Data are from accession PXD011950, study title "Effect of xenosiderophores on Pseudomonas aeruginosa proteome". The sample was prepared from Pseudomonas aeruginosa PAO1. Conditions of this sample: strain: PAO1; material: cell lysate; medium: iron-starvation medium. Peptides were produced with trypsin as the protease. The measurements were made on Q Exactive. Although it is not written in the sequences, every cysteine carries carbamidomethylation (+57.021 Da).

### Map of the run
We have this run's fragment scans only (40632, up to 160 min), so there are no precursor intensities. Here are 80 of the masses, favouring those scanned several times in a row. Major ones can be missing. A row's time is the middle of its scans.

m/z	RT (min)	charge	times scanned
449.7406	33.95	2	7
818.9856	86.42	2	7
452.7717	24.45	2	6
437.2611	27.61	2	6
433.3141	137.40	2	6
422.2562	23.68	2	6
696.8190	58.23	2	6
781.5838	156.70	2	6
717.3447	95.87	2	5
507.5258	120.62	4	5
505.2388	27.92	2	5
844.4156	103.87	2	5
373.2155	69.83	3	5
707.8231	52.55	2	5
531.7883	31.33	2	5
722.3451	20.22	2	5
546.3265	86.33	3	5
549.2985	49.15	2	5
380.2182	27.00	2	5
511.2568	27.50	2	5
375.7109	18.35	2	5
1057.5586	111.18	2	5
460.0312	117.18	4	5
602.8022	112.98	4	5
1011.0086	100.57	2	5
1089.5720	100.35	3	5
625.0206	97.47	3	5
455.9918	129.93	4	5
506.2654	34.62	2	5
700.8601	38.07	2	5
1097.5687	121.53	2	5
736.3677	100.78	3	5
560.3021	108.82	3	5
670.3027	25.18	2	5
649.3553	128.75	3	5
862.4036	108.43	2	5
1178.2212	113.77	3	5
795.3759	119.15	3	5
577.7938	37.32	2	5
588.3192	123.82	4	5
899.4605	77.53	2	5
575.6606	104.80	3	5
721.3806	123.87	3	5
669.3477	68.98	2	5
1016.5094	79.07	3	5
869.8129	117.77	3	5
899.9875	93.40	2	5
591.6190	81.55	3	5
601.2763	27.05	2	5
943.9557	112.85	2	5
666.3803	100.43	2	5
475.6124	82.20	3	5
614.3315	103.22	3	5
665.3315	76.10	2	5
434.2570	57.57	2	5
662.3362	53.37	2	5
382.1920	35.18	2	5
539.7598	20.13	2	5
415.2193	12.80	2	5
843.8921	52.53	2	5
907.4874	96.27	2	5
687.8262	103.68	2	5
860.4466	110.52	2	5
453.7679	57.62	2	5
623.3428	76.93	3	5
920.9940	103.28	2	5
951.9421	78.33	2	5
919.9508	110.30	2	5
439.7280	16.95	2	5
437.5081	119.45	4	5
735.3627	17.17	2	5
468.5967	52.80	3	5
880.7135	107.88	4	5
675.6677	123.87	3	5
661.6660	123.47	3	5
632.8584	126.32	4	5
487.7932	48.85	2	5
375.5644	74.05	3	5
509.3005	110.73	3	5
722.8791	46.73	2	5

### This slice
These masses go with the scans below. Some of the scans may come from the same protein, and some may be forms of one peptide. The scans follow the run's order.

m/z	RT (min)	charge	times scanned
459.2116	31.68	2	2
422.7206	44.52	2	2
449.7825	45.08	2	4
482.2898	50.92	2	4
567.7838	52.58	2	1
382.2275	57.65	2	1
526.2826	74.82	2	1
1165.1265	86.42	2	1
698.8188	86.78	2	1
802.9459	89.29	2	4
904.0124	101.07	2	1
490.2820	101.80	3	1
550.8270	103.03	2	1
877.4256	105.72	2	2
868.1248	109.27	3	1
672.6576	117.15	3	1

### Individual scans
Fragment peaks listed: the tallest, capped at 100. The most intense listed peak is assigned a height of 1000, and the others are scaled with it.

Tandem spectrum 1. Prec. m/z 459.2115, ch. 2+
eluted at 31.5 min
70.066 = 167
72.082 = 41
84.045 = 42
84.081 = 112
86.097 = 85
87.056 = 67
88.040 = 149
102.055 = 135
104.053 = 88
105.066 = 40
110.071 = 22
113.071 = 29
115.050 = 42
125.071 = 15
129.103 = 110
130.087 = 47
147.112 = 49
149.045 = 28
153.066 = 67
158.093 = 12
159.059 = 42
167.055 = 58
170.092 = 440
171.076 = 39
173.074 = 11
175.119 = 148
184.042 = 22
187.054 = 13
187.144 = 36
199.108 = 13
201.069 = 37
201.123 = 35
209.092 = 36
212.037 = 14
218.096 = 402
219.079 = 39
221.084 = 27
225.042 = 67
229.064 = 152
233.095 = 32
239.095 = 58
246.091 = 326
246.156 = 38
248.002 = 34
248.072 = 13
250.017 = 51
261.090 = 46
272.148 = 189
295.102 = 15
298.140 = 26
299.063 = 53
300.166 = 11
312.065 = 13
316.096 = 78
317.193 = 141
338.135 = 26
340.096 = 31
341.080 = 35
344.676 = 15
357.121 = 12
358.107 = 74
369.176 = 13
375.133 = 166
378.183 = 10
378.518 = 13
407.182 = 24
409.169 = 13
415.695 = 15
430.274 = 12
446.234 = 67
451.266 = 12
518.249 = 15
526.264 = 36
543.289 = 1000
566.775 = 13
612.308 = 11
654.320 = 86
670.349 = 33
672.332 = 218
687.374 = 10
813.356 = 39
Candidate peptides:
1. NMEPEAAR	99%
Protein: Outer membrane protein assembly factor BamD (bamD, P33641)
Peak labels:
175.119	y1
246.156	y2
317.193	y3
446.234	y4
543.289	y5
272.148	y5++
672.332	y6
246.091	b2
375.133	b3
158.093	y1-NH3
300.166	y3-NH3
526.264	y5-NH3
654.320	y6-H2O
229.064	b2-NH3
357.121	b3-H2O
358.107	b3-NH3
87.056	a1
218.096	a2
233.095	int ME-CO
261.090	int ME
298.140	int PEA
369.176	int PEAA
70.066	immonium P
84.045	immonium E-H2O
102.055	immonium E
104.053	immonium M

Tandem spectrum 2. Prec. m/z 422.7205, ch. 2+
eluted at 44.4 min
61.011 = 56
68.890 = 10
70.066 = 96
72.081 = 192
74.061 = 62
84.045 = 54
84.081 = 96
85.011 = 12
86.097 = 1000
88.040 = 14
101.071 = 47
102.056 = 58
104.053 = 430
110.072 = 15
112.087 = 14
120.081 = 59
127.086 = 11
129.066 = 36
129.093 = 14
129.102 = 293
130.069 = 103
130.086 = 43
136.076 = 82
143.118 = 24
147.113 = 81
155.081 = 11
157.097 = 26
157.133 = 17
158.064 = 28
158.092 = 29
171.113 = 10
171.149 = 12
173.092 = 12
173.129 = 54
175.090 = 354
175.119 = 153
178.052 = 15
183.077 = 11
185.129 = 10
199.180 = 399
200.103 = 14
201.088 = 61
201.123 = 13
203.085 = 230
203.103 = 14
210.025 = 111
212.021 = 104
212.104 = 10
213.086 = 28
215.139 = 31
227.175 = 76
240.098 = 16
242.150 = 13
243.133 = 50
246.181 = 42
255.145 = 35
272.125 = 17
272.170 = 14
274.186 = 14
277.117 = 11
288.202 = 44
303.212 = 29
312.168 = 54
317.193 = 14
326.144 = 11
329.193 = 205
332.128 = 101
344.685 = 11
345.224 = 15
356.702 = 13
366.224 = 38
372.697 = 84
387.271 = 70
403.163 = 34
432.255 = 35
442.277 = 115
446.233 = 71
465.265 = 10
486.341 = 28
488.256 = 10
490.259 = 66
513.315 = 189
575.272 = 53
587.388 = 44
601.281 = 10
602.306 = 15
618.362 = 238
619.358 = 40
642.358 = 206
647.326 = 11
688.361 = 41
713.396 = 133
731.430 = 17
Candidate peptides:
1. MAEAIGPR	99%
Protein: Probable aminotransferase (PA3798, Q9HXJ9)
Peak labels:
175.119	y1
272.170	y2
329.193	y3
442.277	y4
513.315	y5
642.358	y6
713.396	y7
203.085	b2
332.128	b3
403.163	b4
158.092	y1-NH3
255.145	y2-NH3
312.168	y3-NH3
175.090	a2
127.086	int GP-CO
143.118	int IG-CO
155.081	int GP
157.133	int AI-CO
171.113	int IG
173.092	int AE-CO
183.077	int AE-H2O
185.129	int AI
201.088	int AE
242.150	int AIG
272.125	int AEA
70.066	immonium P
84.045	immonium E-H2O
86.097	immonium L/I
102.056	immonium E
104.053	immonium M
112.087	immonium R-NH3

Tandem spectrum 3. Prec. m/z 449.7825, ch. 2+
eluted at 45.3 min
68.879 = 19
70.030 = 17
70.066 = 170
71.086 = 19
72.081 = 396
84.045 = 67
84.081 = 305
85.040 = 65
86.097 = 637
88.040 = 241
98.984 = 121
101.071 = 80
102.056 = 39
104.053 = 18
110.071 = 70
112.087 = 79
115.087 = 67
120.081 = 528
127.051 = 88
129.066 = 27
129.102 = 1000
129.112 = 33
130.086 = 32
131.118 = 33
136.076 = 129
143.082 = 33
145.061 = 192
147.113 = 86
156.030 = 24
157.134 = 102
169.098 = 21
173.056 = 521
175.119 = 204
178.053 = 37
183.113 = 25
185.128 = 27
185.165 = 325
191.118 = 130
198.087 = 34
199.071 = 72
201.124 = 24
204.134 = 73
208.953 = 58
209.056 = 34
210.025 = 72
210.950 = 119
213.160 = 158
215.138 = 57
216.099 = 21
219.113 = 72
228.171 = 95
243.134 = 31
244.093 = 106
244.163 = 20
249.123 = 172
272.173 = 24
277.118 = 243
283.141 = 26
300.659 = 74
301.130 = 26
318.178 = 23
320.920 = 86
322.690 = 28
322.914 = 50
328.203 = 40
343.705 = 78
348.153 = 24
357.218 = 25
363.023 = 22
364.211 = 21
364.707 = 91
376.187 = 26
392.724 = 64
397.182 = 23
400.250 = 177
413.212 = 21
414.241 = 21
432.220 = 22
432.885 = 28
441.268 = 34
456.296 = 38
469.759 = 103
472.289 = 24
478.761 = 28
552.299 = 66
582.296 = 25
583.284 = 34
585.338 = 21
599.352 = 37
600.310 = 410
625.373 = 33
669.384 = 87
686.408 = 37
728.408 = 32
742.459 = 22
Candidate peptides: unknown
A peptide near this m/z would explain some peaks: DGAFEVKPANNGK/3 at m/z 449.56, with y1 147.113, b2 173.056, y2 204.134, b3 244.093, y3 318.178, y4 432.220, y6 600.310, y7 728.408

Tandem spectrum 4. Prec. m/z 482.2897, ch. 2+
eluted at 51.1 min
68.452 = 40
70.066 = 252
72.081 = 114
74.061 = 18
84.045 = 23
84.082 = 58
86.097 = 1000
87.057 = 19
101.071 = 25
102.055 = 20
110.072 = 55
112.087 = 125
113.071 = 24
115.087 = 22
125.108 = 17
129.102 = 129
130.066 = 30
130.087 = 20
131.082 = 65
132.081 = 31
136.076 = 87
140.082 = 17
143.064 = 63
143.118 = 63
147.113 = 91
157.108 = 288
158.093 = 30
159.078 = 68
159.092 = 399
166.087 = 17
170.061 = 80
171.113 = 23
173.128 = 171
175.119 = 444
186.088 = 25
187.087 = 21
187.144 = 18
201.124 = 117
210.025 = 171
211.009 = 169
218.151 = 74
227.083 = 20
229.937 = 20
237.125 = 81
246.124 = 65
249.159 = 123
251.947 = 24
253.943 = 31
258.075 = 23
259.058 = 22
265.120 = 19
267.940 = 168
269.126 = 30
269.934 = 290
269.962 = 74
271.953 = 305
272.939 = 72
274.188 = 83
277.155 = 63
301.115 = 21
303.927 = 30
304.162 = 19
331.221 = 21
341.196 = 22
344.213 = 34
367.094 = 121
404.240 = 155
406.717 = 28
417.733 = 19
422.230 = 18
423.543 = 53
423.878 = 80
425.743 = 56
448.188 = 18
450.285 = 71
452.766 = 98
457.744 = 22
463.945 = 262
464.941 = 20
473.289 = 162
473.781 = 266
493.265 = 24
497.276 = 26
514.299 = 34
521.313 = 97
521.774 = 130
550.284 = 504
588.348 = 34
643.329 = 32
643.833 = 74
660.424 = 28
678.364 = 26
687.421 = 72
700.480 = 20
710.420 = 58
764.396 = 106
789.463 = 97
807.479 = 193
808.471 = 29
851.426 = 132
Candidate peptides:
1. RPPVPLER	98%
Protein: Protein translocase subunit SecD (secD, Q9HXI1)
Peak labels:
175.119	y1
304.162	y2
514.299	y4
710.420	y6
807.479	y7
404.240	y7++
450.285	b4
660.424	b6
789.463	b7
157.108	y1-H2O
158.093	y1-NH3
497.276	y4-NH3
473.289	p-H2O++
473.781	p-NH3++
70.066	immonium P
72.081	immonium V
84.045	immonium E-H2O
86.097	immonium L/I
102.055	immonium E
112.087	immonium R-NH3

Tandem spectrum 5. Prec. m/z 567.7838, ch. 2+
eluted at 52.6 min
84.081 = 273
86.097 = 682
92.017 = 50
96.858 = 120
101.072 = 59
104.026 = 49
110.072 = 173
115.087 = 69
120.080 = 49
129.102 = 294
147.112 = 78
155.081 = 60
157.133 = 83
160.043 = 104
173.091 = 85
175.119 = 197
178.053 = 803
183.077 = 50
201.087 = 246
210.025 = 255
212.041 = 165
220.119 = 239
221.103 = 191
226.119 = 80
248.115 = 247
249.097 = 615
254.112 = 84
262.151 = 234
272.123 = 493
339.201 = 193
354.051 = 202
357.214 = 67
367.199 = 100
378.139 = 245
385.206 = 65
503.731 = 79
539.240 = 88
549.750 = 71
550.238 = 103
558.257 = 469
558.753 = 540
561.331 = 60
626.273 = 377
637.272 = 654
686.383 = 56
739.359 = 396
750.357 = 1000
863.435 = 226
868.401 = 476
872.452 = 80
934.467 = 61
Candidate peptides:
1. EAAILSTCNR	99%
Protein: Glutamyl-tRNA reductase (hemA, P42807)
Peak labels:
175.119	y1
550.238	y4
637.272	y5
750.357	y6
863.435	y7
934.467	y8
201.087	b2
272.123	b3
385.206	b4
686.383	b7
183.077	b2-H2O
254.112	b3-H2O
367.199	b4-H2O
173.091	a2
357.214	a4
86.097	immonium L/I

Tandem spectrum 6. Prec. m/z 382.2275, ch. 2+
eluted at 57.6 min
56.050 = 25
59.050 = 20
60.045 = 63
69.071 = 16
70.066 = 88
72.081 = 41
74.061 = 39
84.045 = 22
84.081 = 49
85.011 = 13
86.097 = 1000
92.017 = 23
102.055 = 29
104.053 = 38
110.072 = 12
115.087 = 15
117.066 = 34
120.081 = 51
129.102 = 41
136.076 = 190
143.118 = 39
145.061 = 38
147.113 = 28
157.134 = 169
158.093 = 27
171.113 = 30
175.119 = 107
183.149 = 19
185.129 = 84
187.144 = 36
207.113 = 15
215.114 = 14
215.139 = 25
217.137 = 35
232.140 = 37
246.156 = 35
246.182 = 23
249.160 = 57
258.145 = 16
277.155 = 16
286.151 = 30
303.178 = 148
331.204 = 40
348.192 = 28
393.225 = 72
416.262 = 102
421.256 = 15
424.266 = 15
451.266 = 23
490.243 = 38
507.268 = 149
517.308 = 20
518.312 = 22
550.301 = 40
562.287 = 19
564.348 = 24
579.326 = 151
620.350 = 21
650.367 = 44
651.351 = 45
Candidate peptides:
1. LAYLAGR	95%
Protein: Thiazole synthase (thiG, Q9I6B4)
Peak labels:
175.119	y1
232.140	y2
303.178	y3
416.262	y4
579.326	y5
650.367	y6
185.129	b2
348.192	b3
158.093	y1-NH3
215.114	y2-NH3
286.151	y3-NH3
157.134	a2
249.160	int YL-CO
277.155	int YL
86.097	immonium L/I
136.076	immonium Y
Looks chimeric with: SGLNFAR/2 at m/z 382.71, with b2 145.061, y2 246.156, b3 258.145, y3 393.225, y4 507.268, y5 620.350

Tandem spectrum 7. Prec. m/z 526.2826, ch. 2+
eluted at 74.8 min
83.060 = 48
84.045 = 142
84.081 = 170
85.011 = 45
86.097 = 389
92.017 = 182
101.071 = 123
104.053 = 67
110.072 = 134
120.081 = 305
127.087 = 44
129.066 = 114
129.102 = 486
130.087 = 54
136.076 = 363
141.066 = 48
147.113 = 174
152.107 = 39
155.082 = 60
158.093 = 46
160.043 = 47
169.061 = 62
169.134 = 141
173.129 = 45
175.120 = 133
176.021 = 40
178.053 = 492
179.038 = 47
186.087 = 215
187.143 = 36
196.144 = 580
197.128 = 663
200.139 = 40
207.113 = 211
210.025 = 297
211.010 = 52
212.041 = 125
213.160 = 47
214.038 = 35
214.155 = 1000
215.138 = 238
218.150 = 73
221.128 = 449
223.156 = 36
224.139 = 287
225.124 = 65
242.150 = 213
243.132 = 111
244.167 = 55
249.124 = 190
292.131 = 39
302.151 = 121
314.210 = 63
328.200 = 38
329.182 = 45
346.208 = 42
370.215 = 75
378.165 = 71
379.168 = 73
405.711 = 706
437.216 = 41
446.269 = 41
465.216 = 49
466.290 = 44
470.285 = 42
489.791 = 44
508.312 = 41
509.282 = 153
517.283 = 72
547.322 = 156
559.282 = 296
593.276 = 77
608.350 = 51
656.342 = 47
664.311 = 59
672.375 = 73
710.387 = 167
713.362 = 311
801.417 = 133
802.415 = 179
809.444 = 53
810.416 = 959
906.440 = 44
Candidate peptides:
1. QLPGFYQAK	99%
Protein: Probable aminotransferase (PA3798, Q9HXJ9)
Peak labels:
147.113	y1
218.150	y2
346.208	y3
656.342	y5
713.362	y6
810.416	y7
405.711	y7++
242.150	b2
129.102	y1-H2O
130.087	y1-NH3
200.139	y2-H2O
328.200	y3-H2O
329.182	y3-NH3
224.139	b2-H2O
225.124	b2-NH3
101.071	a1
214.155	a2
517.283	p-H2O++
302.151	int PGF
465.216	int PGFY
593.276	int PGFYQ
664.311	int PGFYQA
84.045	immonium Q-NH3
84.081	immonium K-NH3
86.097	immonium L/I
120.081	immonium F
136.076	immonium Y

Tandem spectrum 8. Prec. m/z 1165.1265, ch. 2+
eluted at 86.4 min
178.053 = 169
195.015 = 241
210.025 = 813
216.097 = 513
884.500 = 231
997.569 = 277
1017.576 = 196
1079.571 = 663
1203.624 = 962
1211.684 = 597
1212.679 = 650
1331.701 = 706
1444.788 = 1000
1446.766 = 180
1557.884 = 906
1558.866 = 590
Candidate peptides: none found

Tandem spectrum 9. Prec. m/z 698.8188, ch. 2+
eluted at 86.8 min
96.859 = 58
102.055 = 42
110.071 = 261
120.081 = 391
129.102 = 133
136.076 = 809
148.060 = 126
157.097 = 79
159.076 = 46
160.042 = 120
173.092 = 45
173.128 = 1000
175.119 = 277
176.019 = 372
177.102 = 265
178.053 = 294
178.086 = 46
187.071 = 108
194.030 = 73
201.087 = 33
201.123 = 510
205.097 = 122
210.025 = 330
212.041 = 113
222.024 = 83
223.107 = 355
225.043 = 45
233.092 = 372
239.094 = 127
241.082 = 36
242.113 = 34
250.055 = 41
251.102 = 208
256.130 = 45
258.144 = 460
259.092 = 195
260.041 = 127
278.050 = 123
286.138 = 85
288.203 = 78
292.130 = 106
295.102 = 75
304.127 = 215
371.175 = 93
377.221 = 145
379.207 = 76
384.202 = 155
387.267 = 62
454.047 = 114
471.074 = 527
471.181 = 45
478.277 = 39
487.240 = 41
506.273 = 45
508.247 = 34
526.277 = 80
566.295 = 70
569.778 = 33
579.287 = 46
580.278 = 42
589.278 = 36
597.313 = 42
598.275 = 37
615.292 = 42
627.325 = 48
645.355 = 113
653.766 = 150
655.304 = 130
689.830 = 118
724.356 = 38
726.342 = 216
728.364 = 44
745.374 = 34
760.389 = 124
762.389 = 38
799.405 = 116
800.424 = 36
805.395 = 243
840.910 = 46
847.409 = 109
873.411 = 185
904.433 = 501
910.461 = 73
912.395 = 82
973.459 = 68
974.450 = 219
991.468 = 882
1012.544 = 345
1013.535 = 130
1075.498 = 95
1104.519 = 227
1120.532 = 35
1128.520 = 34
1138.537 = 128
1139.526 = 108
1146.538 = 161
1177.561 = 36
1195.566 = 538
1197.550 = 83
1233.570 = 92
Candidate peptides:
1. YSATTFAGHLAEE	90%
Protein: Luciferase-like domain-containing protein (PA4155, Q9HWM6)
Peak labels:
148.060	y1
598.275	y5
655.304	y6
726.342	y7
873.411	y8
974.450	y9
1075.498	y10
1146.538	y11
1233.570	y12
251.102	b2
1120.532	b11
259.092	y2-H2O
580.278	y5-H2O
1128.520	y11-H2O
233.092	b2-H2O
304.127	b3-H2O
223.107	a2
689.830	p-H2O++
379.207	int AGHL
102.055	immonium E
110.071	immonium H
120.081	immonium F
136.076	immonium Y
Looks chimeric with: SLGFSGSDEEVIR/2 at m/z 698.34, with y1 175.119, b2 201.123, b3 258.144, y2 288.203, y3 387.267, y5 645.355, y7 847.409, y8 904.433, y9 991.468, y10 1138.537

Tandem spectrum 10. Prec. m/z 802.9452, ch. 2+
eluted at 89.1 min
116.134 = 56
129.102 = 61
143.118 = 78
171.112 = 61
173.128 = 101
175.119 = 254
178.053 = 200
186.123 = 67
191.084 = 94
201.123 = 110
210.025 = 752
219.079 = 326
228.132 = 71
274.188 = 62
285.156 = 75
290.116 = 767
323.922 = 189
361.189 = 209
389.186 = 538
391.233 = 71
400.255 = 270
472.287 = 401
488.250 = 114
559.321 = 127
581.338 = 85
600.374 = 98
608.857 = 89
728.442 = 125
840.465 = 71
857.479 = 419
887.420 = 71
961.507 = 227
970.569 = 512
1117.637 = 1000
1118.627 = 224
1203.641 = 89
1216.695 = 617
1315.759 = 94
Candidate peptides:
1. SMAVVFIEQKPVTR	99%
Protein: Protein translocase subunit SecD (secD, Q9HXI1)
Peak labels:
175.119	y1
472.287	y4
600.374	y5
728.442	y6
857.479	y7
970.569	y8
1117.637	y9
559.321	y9++
1216.695	y10
608.857	y10++
1315.759	y11
219.079	b2
290.116	b3
389.186	b4
488.250	b5
840.465	y7-NH3
191.084	a2
361.189	a4
143.118	int AV-CO
171.112	int AV
173.128	int VT-CO
201.123	int VT

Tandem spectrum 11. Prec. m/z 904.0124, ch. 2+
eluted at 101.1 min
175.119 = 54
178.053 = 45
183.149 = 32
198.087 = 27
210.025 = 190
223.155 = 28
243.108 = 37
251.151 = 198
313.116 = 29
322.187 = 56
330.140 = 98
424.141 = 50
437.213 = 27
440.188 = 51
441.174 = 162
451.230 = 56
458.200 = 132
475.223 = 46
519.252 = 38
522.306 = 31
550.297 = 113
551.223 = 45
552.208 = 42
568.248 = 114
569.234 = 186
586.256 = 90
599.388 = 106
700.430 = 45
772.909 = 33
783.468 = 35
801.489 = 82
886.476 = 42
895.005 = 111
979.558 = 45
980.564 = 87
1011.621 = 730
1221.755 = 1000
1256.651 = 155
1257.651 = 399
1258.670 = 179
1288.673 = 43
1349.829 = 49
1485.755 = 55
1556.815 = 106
Candidate peptides:
1. QSNQQPIPITTPTLLR	90%
Protein: Secreted protein (PA4643, Q9HVE9)
Peak labels:
175.119	y1
599.388	y5
700.430	y6
801.489	y7
1011.621	y9
1221.755	y11
1349.829	y12
330.140	b3
458.200	b4
586.256	b5
783.468	y7-H2O
198.087	b2-H2O
313.116	b3-NH3
440.188	b4-H2O
441.174	b4-NH3
568.248	b5-H2O
569.234	b5-NH3
1288.673	b12-NH3
895.005	p-H2O++
243.108	int NQ

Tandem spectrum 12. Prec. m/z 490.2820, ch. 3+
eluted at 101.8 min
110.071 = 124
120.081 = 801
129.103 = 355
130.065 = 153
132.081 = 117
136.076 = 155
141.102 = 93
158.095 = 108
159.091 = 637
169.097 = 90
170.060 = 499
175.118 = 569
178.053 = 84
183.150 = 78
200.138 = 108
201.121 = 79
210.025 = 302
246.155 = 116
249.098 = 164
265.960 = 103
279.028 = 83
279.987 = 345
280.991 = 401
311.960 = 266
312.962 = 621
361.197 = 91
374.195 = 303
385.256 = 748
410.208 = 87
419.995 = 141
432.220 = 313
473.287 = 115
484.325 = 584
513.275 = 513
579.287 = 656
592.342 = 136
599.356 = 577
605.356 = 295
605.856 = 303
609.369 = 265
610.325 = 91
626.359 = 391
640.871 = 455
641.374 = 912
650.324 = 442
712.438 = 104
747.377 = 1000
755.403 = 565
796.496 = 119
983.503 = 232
Candidate peptides:
1. VKGPLNLPAFGEAR	99%
Protein: Luciferase-like domain-containing protein (PA4155, Q9HWM6)
Peak labels:
175.118	y1
246.155	y2
432.220	y4
579.287	y5
650.324	y6
747.377	y7
374.195	y7++
609.369	b6
592.342	b6-NH3
120.081	immonium F
Looks chimeric with: LRQDLELDVPLR/3 at m/z 489.61, with y3 385.256, y4 484.325, b4 513.275, b5 626.359, y6 712.438, b6 755.403

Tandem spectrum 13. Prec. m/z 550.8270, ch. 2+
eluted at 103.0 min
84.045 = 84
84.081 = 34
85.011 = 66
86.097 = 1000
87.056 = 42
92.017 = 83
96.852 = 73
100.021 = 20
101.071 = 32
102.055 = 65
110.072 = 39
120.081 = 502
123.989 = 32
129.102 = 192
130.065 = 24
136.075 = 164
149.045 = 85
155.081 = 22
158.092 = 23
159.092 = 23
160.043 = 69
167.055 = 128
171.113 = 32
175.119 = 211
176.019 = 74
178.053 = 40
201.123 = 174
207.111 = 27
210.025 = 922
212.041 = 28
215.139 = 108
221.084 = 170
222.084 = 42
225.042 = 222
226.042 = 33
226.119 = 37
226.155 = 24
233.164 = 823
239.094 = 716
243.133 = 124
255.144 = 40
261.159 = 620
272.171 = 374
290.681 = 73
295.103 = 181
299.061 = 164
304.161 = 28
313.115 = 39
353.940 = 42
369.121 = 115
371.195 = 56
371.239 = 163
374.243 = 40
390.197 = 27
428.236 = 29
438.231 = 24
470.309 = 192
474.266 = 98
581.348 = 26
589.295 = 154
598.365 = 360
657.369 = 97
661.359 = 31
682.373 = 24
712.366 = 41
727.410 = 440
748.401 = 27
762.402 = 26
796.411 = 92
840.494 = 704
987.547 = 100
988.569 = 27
Candidate peptides:
1. LFLEQVVPR	99%
Protein: Luciferase-like domain-containing protein (PA4155, Q9HWM6)
Peak labels:
175.119	y1
272.171	y2
371.239	y3
470.309	y4
598.365	y5
727.410	y6
840.494	y7
261.159	b2
374.243	b3
158.092	y1-NH3
255.144	y2-NH3
233.164	a2
215.139	int LE-CO
243.133	int LE
371.195	int LEQ
84.045	immonium E-H2O
86.097	immonium L/I
101.071	immonium Q
102.055	immonium E
120.081	immonium F

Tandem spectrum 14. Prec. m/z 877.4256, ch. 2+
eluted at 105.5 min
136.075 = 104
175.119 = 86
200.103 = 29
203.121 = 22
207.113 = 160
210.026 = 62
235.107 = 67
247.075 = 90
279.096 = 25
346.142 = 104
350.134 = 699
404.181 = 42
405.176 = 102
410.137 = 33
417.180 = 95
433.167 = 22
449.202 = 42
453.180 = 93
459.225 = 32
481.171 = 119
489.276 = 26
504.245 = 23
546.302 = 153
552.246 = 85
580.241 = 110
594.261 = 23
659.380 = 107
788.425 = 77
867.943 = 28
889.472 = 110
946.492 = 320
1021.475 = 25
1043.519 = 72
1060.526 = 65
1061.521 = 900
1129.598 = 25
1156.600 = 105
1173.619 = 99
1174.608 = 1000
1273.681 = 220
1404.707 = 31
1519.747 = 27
Candidate peptides: no reliable match
A peptide near this m/z would explain some peaks: AYDMVLNGTELGGGSIR/2 at m/z 876.93, with y1 175.119, b2 235.107, b3 350.134, y5 489.276, y6 546.302, b5 580.241, y7 659.380, y8 788.425, y9 889.472, y10 946.492, y12 1173.619

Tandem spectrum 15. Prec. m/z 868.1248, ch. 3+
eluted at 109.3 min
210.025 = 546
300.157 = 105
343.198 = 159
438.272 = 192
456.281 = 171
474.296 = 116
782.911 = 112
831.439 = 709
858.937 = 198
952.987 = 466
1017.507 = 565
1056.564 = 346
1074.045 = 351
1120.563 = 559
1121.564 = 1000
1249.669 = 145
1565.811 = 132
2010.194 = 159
Candidate peptides:
1. ATLGLIEGGEPPPHMETQAAKDVIK	90%
Protein: Outer membrane protein assembly factor BamD (bamD, P33641)
Peak labels:
474.296	y4
782.911	y14++
831.439	y15++
952.987	y18++
1017.507	y19++
1074.045	y20++
343.198	b4
456.281	b5
438.272	b5-H2O
300.157	int IEG

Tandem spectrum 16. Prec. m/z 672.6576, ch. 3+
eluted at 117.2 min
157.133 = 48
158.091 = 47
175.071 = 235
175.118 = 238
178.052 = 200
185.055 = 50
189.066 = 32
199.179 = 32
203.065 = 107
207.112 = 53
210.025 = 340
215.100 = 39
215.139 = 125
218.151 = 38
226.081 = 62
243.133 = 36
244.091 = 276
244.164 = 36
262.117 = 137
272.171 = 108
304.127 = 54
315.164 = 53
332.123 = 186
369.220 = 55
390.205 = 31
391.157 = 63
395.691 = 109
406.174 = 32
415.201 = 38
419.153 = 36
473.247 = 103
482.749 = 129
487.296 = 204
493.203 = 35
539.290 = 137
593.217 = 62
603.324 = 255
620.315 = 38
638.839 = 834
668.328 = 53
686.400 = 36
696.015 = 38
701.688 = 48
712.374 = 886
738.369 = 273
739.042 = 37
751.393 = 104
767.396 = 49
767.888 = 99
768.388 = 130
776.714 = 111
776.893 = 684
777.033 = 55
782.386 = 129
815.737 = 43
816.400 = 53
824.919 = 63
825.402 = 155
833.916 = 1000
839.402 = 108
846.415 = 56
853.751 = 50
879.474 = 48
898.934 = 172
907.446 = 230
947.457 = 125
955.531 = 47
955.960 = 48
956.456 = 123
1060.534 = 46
Candidate peptides:
1. DSFNEFAQLTSRFPNSR	99%
Protein: Outer membrane protein assembly factor BamD (bamD, P33641)
Peak labels:
175.118	y1
473.247	y4
620.315	y5
482.749	y8++
539.290	y9++
603.324	y10++
638.839	y11++
712.374	y12++
776.893	y13++
833.916	y14++
907.446	y15++
203.065	b2
593.217	b5
158.091	y1-NH3
846.415	y7-NH3
947.457	y8-NH3
767.888	y13-H2O++
768.388	y13-NH3++
825.402	y14-NH3++
898.934	y15-NH3++
185.055	b2-H2O
332.123	b3-H2O
175.071	a2
215.139	int LT
226.081	int NE-H2O
244.091	int NE
262.117	int FN
391.157	int FNE

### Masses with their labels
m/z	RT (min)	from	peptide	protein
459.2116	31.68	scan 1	NMEPEAAR	bamD
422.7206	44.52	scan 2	MAEAIGPR	Probable aminotransferase (Q9HXJ9)
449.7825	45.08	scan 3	not assigned	-
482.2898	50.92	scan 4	RPPVPLER	secD
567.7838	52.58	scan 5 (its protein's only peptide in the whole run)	EAAILSTCNR	hemA (rests on one peptide)
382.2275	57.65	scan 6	LAYLAGR	thiG
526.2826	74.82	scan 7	QLPGFYQAK	Probable aminotransferase (Q9HXJ9)
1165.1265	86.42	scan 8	not assigned	-
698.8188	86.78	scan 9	YSATTFAGHLAEE	Luciferase-like domain-containing protein (Q9HWM6)
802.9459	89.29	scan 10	SMAVVFIEQKPVTR	secD
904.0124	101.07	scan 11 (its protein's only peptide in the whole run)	QSNQQPIPITTPTLLR	Secreted protein (Q9HVE9) (rests on one peptide)
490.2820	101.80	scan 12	VKGPLNLPAFGEAR	Luciferase-like domain-containing protein (Q9HWM6)
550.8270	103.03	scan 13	LFLEQVVPR	Luciferase-like domain-containing protein (Q9HWM6)
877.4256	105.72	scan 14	not assigned	-
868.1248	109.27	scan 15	ATLGLIEGGEPPPHMETQAAKDVIK	bamD
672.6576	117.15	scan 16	DSFNEFAQLTSRFPNSR	bamD

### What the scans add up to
- Scans 1, 15 and 16: 3 peptides of Outer membrane protein assembly factor BamD (bamD, P33641). These scans cover residues 81-88, 141-157 and 268-292 of its 341 residues.
- Scans 2 and 7: 2 peptides of Probable aminotransferase (PA3798, Q9HXJ9). These scans cover residues 150-157 and 284-292 of its 382 residues.
- Scans 4 and 10: 2 peptides of Protein translocase subunit SecD (secD, Q9HXI1). These scans cover residues 307-314 and 361-374 of its 620 residues.
- Scans 9, 12 and 13: 3 peptides of Luciferase-like domain-containing protein (PA4155, Q9HWM6). These scans cover residues 198-211, 404-412 and 423-435 of its 435 residues.